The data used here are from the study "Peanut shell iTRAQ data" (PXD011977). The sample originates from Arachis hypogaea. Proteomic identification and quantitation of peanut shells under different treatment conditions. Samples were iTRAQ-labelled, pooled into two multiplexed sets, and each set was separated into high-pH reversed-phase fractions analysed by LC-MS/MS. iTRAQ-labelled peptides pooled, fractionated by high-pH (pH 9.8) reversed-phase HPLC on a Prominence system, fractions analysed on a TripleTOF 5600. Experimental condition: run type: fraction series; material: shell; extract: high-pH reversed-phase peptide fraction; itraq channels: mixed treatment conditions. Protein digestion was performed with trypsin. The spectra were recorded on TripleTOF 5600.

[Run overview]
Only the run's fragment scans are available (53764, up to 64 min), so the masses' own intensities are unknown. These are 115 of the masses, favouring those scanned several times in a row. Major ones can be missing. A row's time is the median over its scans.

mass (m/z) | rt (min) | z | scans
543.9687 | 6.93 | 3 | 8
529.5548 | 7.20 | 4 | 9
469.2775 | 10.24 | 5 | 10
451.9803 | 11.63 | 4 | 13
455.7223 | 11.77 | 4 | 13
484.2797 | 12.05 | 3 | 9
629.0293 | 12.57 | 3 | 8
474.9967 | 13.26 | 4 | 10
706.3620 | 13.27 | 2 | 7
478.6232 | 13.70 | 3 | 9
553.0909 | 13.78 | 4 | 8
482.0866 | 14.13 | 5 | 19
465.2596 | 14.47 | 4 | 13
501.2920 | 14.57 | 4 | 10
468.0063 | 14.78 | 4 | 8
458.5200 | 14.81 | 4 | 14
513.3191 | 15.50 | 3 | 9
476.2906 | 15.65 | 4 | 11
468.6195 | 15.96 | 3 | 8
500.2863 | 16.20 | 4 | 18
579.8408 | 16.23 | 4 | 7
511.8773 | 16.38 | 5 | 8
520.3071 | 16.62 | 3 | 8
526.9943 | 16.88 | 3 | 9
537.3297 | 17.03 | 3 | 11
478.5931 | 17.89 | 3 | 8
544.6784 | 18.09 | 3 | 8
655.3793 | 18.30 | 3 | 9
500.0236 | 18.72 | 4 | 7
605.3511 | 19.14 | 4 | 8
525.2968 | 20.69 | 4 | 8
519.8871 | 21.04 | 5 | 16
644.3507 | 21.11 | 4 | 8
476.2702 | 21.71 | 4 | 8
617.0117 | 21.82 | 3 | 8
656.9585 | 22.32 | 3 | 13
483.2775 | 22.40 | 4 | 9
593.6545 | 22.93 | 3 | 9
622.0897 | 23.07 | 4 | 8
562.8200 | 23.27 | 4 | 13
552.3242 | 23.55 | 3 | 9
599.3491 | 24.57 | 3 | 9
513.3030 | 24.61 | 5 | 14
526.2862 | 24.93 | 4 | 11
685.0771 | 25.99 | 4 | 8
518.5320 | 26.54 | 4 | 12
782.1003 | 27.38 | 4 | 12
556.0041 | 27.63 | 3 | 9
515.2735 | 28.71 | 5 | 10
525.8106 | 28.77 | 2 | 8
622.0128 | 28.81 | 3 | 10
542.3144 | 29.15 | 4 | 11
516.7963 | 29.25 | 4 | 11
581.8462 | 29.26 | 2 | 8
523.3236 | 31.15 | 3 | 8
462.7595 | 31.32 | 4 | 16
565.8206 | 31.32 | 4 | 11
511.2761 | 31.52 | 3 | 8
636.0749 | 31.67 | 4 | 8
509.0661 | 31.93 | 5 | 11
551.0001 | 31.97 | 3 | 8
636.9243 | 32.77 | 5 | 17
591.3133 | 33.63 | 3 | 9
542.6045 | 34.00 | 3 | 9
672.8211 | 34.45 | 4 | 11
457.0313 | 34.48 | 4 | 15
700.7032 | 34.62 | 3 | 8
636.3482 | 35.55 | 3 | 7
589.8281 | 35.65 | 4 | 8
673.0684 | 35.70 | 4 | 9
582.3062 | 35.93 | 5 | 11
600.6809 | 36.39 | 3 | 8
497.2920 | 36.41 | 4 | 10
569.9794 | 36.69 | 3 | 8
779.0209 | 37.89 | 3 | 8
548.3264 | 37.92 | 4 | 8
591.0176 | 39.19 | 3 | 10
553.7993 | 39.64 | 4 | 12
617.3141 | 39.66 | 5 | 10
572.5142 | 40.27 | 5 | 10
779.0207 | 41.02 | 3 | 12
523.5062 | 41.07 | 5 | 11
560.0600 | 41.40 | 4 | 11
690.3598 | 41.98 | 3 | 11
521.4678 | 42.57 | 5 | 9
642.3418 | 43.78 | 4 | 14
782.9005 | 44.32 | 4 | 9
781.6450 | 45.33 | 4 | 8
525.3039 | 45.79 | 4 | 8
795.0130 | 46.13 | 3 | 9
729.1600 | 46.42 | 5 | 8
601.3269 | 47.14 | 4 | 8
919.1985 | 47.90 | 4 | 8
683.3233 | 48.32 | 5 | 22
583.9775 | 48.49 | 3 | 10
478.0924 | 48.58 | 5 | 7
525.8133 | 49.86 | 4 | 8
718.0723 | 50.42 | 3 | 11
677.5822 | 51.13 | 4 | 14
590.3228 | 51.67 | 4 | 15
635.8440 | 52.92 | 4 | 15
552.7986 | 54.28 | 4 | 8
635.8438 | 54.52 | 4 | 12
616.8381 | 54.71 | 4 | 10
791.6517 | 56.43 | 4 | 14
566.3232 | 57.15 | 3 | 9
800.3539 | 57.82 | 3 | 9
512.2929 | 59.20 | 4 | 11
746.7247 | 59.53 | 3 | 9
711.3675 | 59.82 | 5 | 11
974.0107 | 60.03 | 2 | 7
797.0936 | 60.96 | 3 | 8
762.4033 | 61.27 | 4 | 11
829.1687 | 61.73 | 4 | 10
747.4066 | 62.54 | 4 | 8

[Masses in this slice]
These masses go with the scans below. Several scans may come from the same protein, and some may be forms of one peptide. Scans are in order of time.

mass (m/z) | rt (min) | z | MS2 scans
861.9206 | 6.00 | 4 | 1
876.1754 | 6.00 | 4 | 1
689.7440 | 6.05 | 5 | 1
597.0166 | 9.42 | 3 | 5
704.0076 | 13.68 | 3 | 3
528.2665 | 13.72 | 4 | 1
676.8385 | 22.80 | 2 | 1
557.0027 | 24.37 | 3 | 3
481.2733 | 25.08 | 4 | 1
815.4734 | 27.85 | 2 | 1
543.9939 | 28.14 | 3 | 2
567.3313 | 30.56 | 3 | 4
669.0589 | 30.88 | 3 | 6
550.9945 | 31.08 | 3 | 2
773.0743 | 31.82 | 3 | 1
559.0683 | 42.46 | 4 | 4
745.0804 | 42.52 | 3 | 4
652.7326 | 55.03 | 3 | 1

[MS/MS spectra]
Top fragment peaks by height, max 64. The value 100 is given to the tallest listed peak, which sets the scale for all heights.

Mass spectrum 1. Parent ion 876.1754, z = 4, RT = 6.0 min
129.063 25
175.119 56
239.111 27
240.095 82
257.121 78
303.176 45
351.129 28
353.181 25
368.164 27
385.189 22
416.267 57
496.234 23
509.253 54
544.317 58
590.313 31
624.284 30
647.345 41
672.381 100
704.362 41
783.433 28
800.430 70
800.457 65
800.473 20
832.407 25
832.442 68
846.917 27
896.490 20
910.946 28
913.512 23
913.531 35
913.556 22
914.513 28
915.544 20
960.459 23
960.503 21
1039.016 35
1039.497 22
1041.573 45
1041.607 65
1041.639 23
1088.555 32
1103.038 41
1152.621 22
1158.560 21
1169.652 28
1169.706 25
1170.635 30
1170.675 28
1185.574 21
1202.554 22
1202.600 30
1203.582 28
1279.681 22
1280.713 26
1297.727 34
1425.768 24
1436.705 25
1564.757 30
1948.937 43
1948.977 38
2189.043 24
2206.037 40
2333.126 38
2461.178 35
Possible identities:
1. [+304.2054]-GGGGGGGQQGANPHQQQQQQQQQLQQQIQR (high)
Fragment assignments: y5 (672.381); y6 (800.430); y4 (544.317); y3 (416.267); y1 (175.119); y8 (1041.573); y2 (303.176); b18 (1948.937); b7 (704.362); b20++ (1103.038); b6 (647.345); b21 (2333.126); b19++ (1039.016); b22 (2461.178); y10 (1297.727); b11 (1088.555); b5 (590.313); b12 (1202.600); b15 (1564.757); y9 (1169.652); b17++ (910.946); b16++ (846.917); b8 (832.407); b14 (1436.705); y11 (1425.768); y7 (913.512); y9-NH3 (1152.621); b21-NH3++ (1158.560); b12-NH3 (1185.574); b9 (960.503); y7-NH3 (896.490)

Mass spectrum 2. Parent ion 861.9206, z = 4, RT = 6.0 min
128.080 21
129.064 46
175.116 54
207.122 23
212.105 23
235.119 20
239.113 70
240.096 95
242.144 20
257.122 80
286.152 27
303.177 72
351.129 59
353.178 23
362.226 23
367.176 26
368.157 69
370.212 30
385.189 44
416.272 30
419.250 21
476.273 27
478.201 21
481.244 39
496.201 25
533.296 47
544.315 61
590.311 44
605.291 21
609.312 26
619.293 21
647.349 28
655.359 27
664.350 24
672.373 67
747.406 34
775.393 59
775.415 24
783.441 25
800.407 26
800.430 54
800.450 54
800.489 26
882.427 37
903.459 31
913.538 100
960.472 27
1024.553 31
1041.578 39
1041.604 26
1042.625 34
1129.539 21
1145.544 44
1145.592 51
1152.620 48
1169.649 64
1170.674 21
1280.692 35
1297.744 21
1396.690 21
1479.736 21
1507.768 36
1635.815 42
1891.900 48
Compared with scan 1, the neutral mass is about 57.02 Da lighter. Recurring here: scan 1's b6, y1, y2, y4, y5, y6, y8 and y9. Moved by the same mass, divided by the ion's charge: that scan's b8 to 775.393 (b7 here), b17++ to 882.427 (b16++ here), b18 to 1891.900 (b17 here).
Possible identities:
1. [+304.2054]-GGGGGGQQGANPHQQQQQQQQQLQQQIQR (high)
Fragment assignments: y7 (913.538); int QQ (257.122); y2 (303.177); y5 (672.373); y9 (1169.649); y4 (544.315); b7 (775.393); y1 (175.116); y6 (800.430); b17 (1891.900); y9-NH3 (1152.620); b4 (533.296); int GA (129.064); b5 (590.311); b11 (1145.544); b15 (1635.815); y8 (1041.578); b16++ (882.427); y10-NH3 (1280.692); b8 (903.459); y8-NH3 (1024.553); b6 (647.349); y2-NH3 (286.152); b9 (960.472); y5-NH3 (655.359); b3 (476.273); int PH-CO (207.122); b1 (362.226); b2 (419.250); int PHQQQ (619.293); b20-H2O++ (1129.539); int PH (235.119)

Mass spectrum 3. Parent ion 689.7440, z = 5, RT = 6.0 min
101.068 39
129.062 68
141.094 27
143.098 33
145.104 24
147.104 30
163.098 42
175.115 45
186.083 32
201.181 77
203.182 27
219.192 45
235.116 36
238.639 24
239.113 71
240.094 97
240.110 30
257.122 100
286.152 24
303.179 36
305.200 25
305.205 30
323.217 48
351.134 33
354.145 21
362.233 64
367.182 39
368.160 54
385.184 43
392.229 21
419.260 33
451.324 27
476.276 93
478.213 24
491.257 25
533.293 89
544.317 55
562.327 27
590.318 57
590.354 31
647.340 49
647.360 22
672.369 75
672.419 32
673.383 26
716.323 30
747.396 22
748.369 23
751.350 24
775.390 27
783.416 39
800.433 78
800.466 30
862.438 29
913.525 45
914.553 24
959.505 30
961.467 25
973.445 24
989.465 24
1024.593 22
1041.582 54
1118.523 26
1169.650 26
The same neutral mass as scan 2, in a different charge state and at about the same time. Recurring here: that scan's b7, y2, y4, y5, y6, y7, y8 and y9.
Possible identities:
1. [+304.2054]-GGGGGGQQGANPHQQQQQQQQQLQQQIQR (high)
Fragment assignments: int QGA (257.122); b3 (476.276); b4 (533.293); y6 (800.433); y5 (672.369); b1 (362.233); b5 (590.318); y4 (544.317); y8 (1041.582); b6 (647.340); y7 (913.525); int QQQ (385.184); y6-NH3 (783.416); y2 (303.179); b2 (419.260); a5 (562.327); b7 (775.390); y9 (1169.650); y2-NH3 (286.152)

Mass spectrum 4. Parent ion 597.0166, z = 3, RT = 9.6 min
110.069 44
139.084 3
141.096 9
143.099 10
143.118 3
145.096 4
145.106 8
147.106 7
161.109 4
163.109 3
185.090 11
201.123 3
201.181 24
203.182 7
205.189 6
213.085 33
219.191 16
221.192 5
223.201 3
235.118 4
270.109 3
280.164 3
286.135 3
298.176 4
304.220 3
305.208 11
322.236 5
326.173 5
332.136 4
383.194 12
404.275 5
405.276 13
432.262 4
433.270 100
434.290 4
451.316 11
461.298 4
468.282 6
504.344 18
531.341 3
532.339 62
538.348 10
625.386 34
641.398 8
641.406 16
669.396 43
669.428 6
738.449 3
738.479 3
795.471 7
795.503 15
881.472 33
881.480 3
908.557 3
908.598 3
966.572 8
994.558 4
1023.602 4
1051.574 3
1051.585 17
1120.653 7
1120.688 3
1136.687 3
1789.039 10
Possible identities:
1. [+304.2054]-QVHPDIGISSK[+304.2054] (high)
Fragment assignments: b1 (433.270); b2 (532.339); immonium H (110.069); b3 (669.396); y3 (625.386); int PD (213.085); a2 (504.344); b7 (1051.585); a3 (641.406); y5 (795.503); a1 (405.276); int PDIG (383.194); y1 (451.316); int PD-CO (185.090); precursor (1789.039); y2 (538.348); a6 (966.572); y8 (1120.653); int PDI (326.173); y1-NH3 (434.290); b6 (994.558); int HP (235.118); y7 (1023.602); y6 (908.557); int IS (201.123); b5 (881.480); y4 (738.479)

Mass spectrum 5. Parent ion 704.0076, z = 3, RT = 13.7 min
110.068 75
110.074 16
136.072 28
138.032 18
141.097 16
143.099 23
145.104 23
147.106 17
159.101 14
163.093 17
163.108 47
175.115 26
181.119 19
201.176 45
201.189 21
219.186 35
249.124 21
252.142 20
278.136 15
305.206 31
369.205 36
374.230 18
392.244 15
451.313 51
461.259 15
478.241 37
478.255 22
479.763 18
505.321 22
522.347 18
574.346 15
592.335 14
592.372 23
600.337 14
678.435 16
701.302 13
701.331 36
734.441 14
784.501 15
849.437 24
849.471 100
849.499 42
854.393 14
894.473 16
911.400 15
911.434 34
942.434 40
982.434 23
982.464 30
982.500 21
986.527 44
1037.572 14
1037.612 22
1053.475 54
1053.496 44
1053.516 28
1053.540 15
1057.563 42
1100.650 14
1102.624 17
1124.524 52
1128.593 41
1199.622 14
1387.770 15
Possible identities:
1. [+304.2054]-SSLAADHAAAGNFDTAMR (high)
Fragment assignments: b6 (849.471); y10 (1053.475); y11 (1124.524); b7 (986.527); b8 (1057.563); b9 (1128.593); y4 (478.241); y1 (175.115); y9 (982.434); b3 (592.372); b3-H2O (574.346); b2-H2O (461.259); y8 (911.400); b1 (392.244); y7 (854.393); b5 (734.441); b10 (1199.622)

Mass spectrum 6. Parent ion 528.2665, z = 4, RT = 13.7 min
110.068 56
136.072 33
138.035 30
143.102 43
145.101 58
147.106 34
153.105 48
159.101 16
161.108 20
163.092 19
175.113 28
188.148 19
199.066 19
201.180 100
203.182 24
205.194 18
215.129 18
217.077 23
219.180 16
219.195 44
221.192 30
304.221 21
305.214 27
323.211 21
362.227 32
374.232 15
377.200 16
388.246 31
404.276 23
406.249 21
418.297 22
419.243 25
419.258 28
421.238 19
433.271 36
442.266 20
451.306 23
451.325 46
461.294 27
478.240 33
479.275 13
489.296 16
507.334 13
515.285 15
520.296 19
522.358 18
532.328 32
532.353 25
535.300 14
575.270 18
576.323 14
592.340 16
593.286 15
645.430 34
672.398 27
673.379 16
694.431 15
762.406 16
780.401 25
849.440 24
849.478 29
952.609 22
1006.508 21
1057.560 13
Same neutral mass as scan 5, in a different charge state and at about the same time. The peaks in common include that scan's b6, b8 and y4.
Possible identities:
1. [+304.2054]-SSLAADHAAAGNFDTAMR (fairly high)
Fragment assignments: immonium H (110.068); y4 (478.240); b6 (849.478); tag ion (305.214); y5-H2O (575.270); y3 (377.200); b8 (1057.560); b2 (479.275)

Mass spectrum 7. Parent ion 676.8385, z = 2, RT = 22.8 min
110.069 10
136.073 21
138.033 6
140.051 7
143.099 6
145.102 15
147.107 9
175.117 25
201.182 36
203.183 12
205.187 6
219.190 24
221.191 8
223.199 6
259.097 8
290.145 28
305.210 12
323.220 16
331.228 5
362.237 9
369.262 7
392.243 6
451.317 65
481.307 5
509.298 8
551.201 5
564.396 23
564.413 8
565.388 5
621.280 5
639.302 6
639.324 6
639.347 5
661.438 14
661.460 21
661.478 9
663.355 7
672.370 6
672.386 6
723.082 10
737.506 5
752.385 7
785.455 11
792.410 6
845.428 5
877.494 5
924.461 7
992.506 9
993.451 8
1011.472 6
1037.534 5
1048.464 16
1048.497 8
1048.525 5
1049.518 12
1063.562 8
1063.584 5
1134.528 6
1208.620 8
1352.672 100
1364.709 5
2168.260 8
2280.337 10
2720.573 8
Possible identities:
1. [+304.2054]-GFYLYDDR (high)
Fragment assignments: y2 (290.145); y1 (175.117); immonium Y (136.073); b4 (785.455); b1 (362.237); b2 (509.298); b3 (672.370); y4-NH3 (551.201); a2 (481.307)

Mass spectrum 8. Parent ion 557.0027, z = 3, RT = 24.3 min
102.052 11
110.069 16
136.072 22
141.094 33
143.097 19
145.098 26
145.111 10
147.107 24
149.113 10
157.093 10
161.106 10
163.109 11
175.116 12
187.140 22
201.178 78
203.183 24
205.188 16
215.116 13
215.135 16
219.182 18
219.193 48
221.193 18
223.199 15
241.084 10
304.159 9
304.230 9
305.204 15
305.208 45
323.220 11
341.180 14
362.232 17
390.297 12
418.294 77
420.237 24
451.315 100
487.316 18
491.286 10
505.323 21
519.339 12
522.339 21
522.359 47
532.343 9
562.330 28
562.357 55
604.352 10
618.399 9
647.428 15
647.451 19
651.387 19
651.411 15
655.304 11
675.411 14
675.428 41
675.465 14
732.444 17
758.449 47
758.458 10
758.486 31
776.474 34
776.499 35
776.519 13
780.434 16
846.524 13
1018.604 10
Possible identities:
1. [+304.2054]-ISGLTLEEAK[+304.2054] (high)
Fragment assignments: y1 (451.315); b1 (418.294); y2 (522.359); tag ion (305.208); b4 (675.428); b5 (776.474); b2 (505.323); y3 (651.387); b2-H2O (487.316); y4 (780.434); a1 (390.297); b5-H2O (758.458); b7 (1018.604)

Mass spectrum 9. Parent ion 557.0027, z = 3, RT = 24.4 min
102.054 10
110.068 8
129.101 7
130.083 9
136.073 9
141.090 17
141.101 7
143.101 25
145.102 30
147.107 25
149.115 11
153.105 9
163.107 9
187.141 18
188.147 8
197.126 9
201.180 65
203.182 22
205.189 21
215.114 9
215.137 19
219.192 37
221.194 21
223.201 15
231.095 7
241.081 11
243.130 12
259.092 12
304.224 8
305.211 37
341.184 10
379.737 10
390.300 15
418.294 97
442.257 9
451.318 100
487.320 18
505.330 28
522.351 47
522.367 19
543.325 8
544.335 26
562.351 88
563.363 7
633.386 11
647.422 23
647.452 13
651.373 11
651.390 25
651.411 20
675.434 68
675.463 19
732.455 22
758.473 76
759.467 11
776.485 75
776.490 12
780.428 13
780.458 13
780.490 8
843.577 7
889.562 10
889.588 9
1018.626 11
The same precursor as scan 8 and at about the same time. Shared peaks include scan 8's b2, b4, b5, b7, y1, y2, y3 and y4.
Possible identities:
1. [+304.2054]-ISGLTLEEAK[+304.2054] (high)
Fragment assignments: y1 (451.318); b1 (418.294); b3 (562.351); b5-H2O (758.473); b5 (776.485); b4 (675.434); y2 (522.351); tag ion (305.211); b2 (505.330); b3-H2O (544.335); y3 (651.390); int LT (215.137); b2-H2O (487.320); a1 (390.300); y4 (780.428); int EE (259.092); int EE-H2O (241.081); y3-H2O (633.386); b7 (1018.626); b6 (889.562); immonium E (102.054); int LT-H2O (197.126); int EE-CO (231.095)

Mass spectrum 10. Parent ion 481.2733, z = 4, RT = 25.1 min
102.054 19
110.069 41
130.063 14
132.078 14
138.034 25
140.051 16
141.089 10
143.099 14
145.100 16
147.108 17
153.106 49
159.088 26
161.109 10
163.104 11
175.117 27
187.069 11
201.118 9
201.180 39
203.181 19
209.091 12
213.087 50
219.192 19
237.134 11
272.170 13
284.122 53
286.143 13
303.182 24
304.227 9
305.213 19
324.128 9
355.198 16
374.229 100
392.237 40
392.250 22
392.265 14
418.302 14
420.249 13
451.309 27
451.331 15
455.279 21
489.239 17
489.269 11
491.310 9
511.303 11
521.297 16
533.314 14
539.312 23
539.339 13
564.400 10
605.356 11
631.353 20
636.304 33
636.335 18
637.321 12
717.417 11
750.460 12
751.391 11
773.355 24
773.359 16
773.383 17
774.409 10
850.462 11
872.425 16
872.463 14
Possible identities:
1. [+304.2054]-DK[+304.2054]GPVWDEIVR (low)
Fragment assignments: y1 (175.117); a1 (392.250); b3++ (455.279); y5 (631.353); immonium E (102.054); tag ion (305.213)

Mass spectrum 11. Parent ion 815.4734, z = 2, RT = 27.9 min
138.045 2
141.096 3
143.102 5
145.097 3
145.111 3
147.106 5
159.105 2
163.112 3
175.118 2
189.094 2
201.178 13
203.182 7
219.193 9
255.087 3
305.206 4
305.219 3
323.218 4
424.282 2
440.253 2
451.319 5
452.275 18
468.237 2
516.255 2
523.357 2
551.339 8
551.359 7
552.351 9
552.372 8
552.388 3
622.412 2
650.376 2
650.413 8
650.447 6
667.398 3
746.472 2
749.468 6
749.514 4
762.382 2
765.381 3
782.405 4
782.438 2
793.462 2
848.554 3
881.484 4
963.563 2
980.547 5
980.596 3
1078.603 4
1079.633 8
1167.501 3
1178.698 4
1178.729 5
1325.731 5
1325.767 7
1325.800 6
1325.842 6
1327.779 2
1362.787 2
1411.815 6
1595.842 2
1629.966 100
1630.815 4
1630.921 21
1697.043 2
Possible identities:
1. [+304.2054]-FVVVVDDTK[+304.2054] (high)
Fragment assignments: precursor (1629.966); b1 (452.275); y7 (1079.633); y2 (552.372); b3 (650.413); b2 (551.359); y6 (980.547); y1 (451.319); y4 (782.405); y8 (1178.698); y5 (881.484); b7 (1078.603); y3 (667.398); b5 (848.554); y4-NH3 (765.381); a2 (523.357); a3 (622.412); y3-NH3 (650.376); a1 (424.282); b6 (963.563)

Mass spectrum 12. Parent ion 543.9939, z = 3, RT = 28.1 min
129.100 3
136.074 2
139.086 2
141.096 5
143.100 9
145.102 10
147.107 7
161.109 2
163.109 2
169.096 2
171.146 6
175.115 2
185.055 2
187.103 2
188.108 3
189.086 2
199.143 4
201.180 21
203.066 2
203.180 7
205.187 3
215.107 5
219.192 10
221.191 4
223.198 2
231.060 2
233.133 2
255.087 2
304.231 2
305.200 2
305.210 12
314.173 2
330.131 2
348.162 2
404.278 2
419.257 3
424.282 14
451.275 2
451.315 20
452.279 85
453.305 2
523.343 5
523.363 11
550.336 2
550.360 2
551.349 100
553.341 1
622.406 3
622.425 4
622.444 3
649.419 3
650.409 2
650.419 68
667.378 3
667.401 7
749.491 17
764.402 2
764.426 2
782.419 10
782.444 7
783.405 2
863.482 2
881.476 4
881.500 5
The same neutral mass as scan 11, in a different charge state and at about the same time. Recurring here: that scan's b1, b2, b3, y1, y3, y4 and y5.
Possible identities:
1. [+304.2054]-FVVVVDDTK[+304.2054] (high)
Fragment assignments: b2 (551.349); b1 (452.279); b3 (650.419); y1 (451.315); b4 (749.491); a1 (424.282); a2 (523.363); y4 (782.419); y3 (667.401); y5 (881.500); int VV (199.143); a3 (622.425); int VDD (330.131); int VVD (314.173); int DD (231.060); y4-H2O (764.402); int DD-CO (203.066); y5-H2O (863.482)

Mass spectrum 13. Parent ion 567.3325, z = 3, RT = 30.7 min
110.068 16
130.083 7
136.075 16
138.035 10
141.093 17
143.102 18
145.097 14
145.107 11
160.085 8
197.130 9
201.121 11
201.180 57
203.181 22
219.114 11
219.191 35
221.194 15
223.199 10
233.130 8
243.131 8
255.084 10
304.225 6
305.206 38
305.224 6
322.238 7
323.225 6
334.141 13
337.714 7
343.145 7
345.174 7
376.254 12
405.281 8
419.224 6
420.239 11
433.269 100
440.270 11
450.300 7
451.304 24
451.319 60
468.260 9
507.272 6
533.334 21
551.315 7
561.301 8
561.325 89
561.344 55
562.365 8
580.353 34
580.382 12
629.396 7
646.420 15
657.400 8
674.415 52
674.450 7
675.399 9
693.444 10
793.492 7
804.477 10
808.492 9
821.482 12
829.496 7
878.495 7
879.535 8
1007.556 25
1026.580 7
Possible identities:
1. [+304.2054]-QQIFADLEK[+304.2054] (high)
Fragment assignments: b1 (433.269); b2 (561.325); y1 (451.319); b3 (674.415); y2 (580.353); b6 (1007.556); a2 (533.334); a3 (646.420); int FAD (334.141); b4 (821.482); y3 (693.444); b3-NH3 (657.400); a1 (405.281); a4 (793.492); y6 (1026.580)

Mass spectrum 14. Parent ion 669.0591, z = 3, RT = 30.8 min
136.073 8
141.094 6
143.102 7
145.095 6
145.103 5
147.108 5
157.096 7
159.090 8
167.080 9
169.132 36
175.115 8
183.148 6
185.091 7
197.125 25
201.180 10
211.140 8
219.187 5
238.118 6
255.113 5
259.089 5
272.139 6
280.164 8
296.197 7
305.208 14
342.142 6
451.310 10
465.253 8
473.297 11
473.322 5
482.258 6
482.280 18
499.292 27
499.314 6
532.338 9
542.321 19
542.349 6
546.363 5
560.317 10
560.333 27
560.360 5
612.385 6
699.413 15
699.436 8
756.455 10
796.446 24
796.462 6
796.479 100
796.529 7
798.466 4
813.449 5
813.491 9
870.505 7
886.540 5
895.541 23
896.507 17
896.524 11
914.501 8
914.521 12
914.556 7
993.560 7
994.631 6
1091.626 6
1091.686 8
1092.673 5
Possible identities:
1. [+304.2054]-PASPVGTPVVPSLPLNR (high)
Fragment assignments: b3 (560.333); y4 (499.292); y8 (895.541); b3-H2O (542.321); y4-NH3 (482.280); b7-H2O (896.507); y6 (699.413); b7 (914.521); b2 (473.297); b5 (756.455); a3 (532.338); b6 (813.491); b8-H2O (993.560); int PVV (296.197); y2-NH3 (272.139); y5 (612.385); y7 (796.462)

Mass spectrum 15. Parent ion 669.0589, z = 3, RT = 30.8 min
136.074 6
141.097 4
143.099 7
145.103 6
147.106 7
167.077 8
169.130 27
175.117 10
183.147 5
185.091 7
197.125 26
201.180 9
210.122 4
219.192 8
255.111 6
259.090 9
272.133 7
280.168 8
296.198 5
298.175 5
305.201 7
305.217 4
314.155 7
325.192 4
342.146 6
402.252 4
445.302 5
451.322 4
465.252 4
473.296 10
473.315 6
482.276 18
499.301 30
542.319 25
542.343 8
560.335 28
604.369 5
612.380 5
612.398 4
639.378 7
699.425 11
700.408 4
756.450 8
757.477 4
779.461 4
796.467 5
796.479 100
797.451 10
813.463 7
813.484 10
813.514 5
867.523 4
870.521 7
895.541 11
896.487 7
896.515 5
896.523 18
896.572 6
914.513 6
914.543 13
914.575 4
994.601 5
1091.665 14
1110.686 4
The same precursor as scan 14 and at about the same time. Shared peaks include scan 14's b5, b6, b7, y4, y5, y6, y7 and y8.
Possible identities:
1. [+304.2054]-PASPVGTPVVPSLPLNR (high)
Fragment assignments: y4 (499.301); b3 (560.335); b3-H2O (542.319); y4-NH3 (482.276); y10 (1091.665); y6 (699.425); y8 (895.541); b2 (473.296); y1 (175.117); b6 (813.484); b5 (756.450); b4-H2O (639.378); y2-NH3 (272.133); b7 (914.513); int PVV (296.198); a2 (445.302); int TPV (298.175); b7-H2O (896.515); y5 (612.380); y7 (796.467); y9 (994.601); y3 (402.252)

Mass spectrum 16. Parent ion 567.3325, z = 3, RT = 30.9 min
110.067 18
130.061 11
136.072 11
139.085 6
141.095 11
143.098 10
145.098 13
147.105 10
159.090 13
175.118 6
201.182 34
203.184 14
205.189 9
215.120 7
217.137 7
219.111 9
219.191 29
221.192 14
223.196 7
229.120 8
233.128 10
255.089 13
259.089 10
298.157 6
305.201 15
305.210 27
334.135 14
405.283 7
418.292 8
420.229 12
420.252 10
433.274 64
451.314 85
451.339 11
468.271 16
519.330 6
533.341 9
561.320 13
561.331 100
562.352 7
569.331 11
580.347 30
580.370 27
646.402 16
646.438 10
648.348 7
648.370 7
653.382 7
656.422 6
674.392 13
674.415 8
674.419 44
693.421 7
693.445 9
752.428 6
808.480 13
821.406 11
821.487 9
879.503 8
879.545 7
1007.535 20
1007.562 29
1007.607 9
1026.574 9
Same precursor as scan 13 and at about the same time. Shared peaks include scan 13's b1, b2, b3, b4, b6, y1, y3 and y6.
Possible identities:
1. [+304.2054]-QQIFADLEK[+304.2054] (high)
Fragment assignments: b2 (561.331); y1 (451.314); b1 (433.274); tag ion (305.210); y2 (580.370); b6 (1007.535); y4 (808.480); a2 (533.341); y6 (1026.574); y3 (693.445); b4 (821.487); b3 (674.415); y5 (879.503); y2-H2O (562.352); a1 (405.283)

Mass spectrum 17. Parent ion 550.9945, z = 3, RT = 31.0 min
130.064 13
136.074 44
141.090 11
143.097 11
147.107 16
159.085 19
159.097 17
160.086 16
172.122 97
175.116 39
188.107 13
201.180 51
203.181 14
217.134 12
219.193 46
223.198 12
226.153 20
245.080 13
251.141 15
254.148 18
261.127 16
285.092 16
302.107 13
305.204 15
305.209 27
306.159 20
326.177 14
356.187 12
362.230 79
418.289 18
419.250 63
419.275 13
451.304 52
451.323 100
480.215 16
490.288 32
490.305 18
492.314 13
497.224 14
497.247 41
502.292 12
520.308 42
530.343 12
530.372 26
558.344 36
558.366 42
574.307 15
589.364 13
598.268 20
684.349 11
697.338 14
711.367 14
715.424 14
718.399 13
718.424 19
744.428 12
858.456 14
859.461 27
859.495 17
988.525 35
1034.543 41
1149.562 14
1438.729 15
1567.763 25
Possible identities:
1. [+304.2054]-GPVWDEIVK[+304.2054] (fairly high)
Fragment assignments: y1 (451.323); b1 (362.230); b3 (558.366); b5 (859.461); b4 (744.428)
Likely also present: [+304.2054]-NAVEAYVYEMR, 3+, precursor 550.28. Ions: y2 (306.159); b3 (589.364); y4 (598.268); y5 (697.338); b4 (718.399)

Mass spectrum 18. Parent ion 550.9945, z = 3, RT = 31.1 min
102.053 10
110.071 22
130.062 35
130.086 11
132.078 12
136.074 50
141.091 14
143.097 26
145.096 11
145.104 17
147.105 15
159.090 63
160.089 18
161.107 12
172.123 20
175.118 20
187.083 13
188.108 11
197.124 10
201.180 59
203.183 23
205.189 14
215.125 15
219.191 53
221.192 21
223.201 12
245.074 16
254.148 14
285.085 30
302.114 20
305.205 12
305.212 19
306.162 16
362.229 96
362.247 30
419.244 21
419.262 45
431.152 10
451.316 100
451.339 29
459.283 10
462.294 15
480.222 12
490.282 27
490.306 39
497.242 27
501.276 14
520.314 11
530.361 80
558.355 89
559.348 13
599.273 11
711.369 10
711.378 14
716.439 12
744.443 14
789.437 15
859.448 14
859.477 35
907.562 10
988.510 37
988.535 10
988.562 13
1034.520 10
Same precursor as scan 17 and at about the same time. Shared peaks include that scan's b1, b3, b4, b5 and y1.
Possible identities:
1. [+304.2054]-GPVWDEIVK[+304.2054] (high)
Fragment assignments: y1 (451.316); b1 (362.229); b3 (558.355); a3 (530.361); immonium W (159.090); b6 (988.510); tag ion (305.212); b4 (744.443); b5 (859.448); a4 (716.439); int WDE (431.152); b2 (459.283)

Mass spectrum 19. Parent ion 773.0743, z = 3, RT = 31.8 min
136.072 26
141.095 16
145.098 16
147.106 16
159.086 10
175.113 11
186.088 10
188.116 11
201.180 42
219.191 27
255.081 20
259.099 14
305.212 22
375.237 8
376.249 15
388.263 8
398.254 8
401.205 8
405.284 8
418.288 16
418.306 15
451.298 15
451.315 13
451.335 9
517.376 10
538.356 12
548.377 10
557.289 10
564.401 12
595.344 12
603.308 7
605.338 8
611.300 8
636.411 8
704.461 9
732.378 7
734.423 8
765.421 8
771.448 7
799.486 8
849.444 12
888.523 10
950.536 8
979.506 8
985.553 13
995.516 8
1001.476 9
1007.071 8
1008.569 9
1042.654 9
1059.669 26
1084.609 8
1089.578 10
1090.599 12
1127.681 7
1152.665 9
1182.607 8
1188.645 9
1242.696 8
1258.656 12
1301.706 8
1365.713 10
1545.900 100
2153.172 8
Possible identities: no confident match

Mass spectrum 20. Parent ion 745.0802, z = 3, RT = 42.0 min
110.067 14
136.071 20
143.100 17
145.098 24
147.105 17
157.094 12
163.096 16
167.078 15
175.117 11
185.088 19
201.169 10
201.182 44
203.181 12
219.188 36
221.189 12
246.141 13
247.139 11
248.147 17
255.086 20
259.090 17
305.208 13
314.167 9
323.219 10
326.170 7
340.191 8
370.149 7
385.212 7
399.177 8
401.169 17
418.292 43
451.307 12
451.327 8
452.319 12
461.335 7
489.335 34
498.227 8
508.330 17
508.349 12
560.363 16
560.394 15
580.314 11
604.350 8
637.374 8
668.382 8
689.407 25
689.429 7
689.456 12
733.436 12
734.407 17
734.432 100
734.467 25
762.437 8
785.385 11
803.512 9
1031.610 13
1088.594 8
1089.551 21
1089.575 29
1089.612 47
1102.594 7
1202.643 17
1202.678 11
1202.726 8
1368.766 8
Possible identities:
1. [+304.2054]-LAAELGDDLPSLPEGK[+304.2054] (high)
Fragment assignments: y4 (734.432); b1 (418.292); b2 (489.335); b8 (1089.575); b4 (689.407); b9 (1202.643); b3 (560.363); tag ion (305.208); y7 (1031.610); y2 (508.349); int AEL (314.167); y3 (637.374); y1 (451.327); a2 (461.335); int DLP (326.170)

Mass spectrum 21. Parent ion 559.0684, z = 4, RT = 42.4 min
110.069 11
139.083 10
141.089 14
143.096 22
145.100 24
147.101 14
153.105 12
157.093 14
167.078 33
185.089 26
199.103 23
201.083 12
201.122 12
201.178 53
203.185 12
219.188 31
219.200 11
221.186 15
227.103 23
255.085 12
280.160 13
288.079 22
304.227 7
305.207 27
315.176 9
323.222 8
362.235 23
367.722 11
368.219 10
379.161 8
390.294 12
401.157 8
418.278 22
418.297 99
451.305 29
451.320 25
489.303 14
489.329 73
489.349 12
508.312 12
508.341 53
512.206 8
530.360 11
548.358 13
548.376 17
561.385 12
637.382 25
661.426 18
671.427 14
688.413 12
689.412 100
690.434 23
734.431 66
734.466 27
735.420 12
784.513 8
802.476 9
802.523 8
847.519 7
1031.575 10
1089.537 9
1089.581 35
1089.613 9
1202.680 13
The same neutral mass as scan 20, at another charge and at about the same time. Recurring here: scan 20's b1, b2, b4, b8, y1, y2, y3 and y4.
Possible identities:
1. [+304.2054]-LAAELGDDLPSLPEGK[+304.2054] (high)
Fragment assignments: b4 (689.412); b1 (418.297); b2 (489.329); y4 (734.431); y2 (508.341); b8 (1089.581); y3 (637.382); y1 (451.320); y4++ (367.722); y5 (847.519)

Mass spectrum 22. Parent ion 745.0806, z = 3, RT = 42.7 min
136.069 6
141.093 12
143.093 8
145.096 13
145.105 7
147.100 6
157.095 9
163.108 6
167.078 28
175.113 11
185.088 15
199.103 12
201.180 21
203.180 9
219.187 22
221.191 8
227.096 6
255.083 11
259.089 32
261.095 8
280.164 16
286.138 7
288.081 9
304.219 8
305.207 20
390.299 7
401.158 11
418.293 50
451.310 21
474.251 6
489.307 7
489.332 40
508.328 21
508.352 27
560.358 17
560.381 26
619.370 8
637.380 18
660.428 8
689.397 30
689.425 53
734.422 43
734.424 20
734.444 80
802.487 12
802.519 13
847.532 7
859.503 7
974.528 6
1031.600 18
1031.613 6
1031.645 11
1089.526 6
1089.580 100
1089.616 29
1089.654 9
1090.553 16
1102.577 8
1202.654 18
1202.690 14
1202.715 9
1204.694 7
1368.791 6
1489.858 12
The same precursor as scan 20. Shared peaks include scan 20's b1, b2, b8, b9, y3, y4 and y7.
Possible identities:
1. [+304.2054]-LAAELGDDLPSLPEGK[+304.2054] (high)
Fragment assignments: b8 (1089.580); y4 (734.444); b4 (689.425); b1 (418.293); b2 (489.332); b3 (560.381); y1 (451.310); y7 (1031.600); b9 (1202.654); y3 (637.380); b5 (802.487); int GDD (288.081); y3-H2O (619.370); y5 (847.532); a1 (390.299); int LGD (286.138); b6 (859.503); b7 (974.528)

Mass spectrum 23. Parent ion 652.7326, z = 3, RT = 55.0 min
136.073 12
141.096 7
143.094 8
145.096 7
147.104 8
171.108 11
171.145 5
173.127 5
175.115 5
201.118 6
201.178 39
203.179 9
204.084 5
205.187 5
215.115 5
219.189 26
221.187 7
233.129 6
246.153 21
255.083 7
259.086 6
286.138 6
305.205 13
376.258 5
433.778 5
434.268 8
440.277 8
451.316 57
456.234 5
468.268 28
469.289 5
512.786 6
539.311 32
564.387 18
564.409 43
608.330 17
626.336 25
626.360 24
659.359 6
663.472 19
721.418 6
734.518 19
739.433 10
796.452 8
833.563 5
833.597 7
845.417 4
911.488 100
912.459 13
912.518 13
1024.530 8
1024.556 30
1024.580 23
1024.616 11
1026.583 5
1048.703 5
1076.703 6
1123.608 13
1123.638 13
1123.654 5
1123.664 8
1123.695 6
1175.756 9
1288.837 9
Possible identities:
1. [+304.2054]-YASIGDIVVAVIK[+304.2054] (high)
Fragment assignments: b6 (911.488); y1 (451.316); y2 (564.409); b2 (539.311); b7 (1024.556); b1 (468.268); b3 (626.336); y3 (663.472); y4 (734.518); b3-H2O (608.330); b8 (1123.638); immonium Y (136.073); b4 (739.433); a1 (440.277); b5 (796.452); int IGD (286.138); b4-H2O (721.418); y5 (833.563)

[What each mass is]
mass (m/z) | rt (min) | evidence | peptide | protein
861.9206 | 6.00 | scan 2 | [+304.2054]-GGGGGGQQGANPHQQQQQQQQQLQQQIQR | HMA domain-containing protein (A0A445AXB9)
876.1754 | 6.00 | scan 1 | [+304.2054]-GGGGGGGQQGANPHQQQQQQQQQLQQQIQR | HMA domain-containing protein (A0A445AXB9)
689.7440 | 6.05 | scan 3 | [+304.2054]-GGGGGGQQGANPHQQQQQQQQQLQQQIQR | HMA domain-containing protein (A0A445AXB9)
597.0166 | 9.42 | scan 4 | [+304.2054]-QVHPDIGISSK[+304.2054] | Histone H2B (A0A445ESG0)
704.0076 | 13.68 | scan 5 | [+304.2054]-SSLAADHAAAGNFDTAMR | Coatomer subunit alpha (A0A445BY27)
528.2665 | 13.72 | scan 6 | [+304.2054]-SSLAADHAAAGNFDTAMR | Coatomer subunit alpha (A0A445BY27)
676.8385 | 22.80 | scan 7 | [+304.2054]-GFYLYDDR | Uncharacterized protein (A0A445DIP1)
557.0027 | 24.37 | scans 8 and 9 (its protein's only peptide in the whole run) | [+304.2054]-ISGLTLEEAK[+304.2054] | Ribosomal protein L7/L12 C-terminal domain-containing protein (A0A444X018) (rests on one peptide)
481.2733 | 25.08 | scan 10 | [+304.2054]-DK[+304.2054]GPVWDEIVR (only a guess) | a variant or close relative of PRISE-like Rossmann-fold domain-containing protein (A0A445D0U4), if the peptide is right
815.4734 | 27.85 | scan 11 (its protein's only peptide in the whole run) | [+304.2054]-FVVVVDDTK[+304.2054] | ribose-5-phosphate isomerase (A0A445CNX2) (rests on one peptide)
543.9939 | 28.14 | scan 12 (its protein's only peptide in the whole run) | [+304.2054]-FVVVVDDTK[+304.2054] | ribose-5-phosphate isomerase (A0A445CNX2) (rests on one peptide)
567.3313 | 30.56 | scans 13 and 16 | [+304.2054]-QQIFADLEK[+304.2054] | Uncharacterized protein (A0A445DIP1)
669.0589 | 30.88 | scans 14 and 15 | [+304.2054]-PASPVGTPVVPSLPLNR | Histone H2B (A0A445ESG0)
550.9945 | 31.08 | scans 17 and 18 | [+304.2054]-GPVWDEIVK[+304.2054] | PRISE-like Rossmann-fold domain-containing protein (A0A445D0U4)
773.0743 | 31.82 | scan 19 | unknown | -
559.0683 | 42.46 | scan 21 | [+304.2054]-LAAELGDDLPSLPEGK[+304.2054] | Coatomer subunit alpha (A0A445BY27)
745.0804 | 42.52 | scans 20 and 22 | [+304.2054]-LAAELGDDLPSLPEGK[+304.2054] | Coatomer subunit alpha (A0A445BY27)
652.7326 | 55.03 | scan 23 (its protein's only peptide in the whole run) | [+304.2054]-YASIGDIVVAVIK[+304.2054] | 50S ribosomal protein L14, chloroplastic (A0A445DVU6) (rests on one peptide)

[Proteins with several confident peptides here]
- Scans 1, 2 and 3: 2 peptides of HMA domain-containing protein (Ahy_B01g055862, A0A445AXB9). These scans cover residues 133-162 of its 495 residues.
- Scans 4, 14 and 15: 2 peptides of Histone H2B (Ahy_A01g003225, A0A445ESG0). These scans cover residues 68-78 and 233-249 of its 344 residues.
- Scans 5, 6, 20, 21 and 22: 2 peptides of Coatomer subunit alpha (Ahy_A08g040049, A0A445BY27). These scans cover residues 777-792 and 920-937 of its 1219 residues.
- Scans 7, 13 and 16: 2 peptides of Uncharacterized protein (Ahy_A04g020840, A0A445DIP1). These scans cover residues 401-409 and 578-585 of its 719 residues.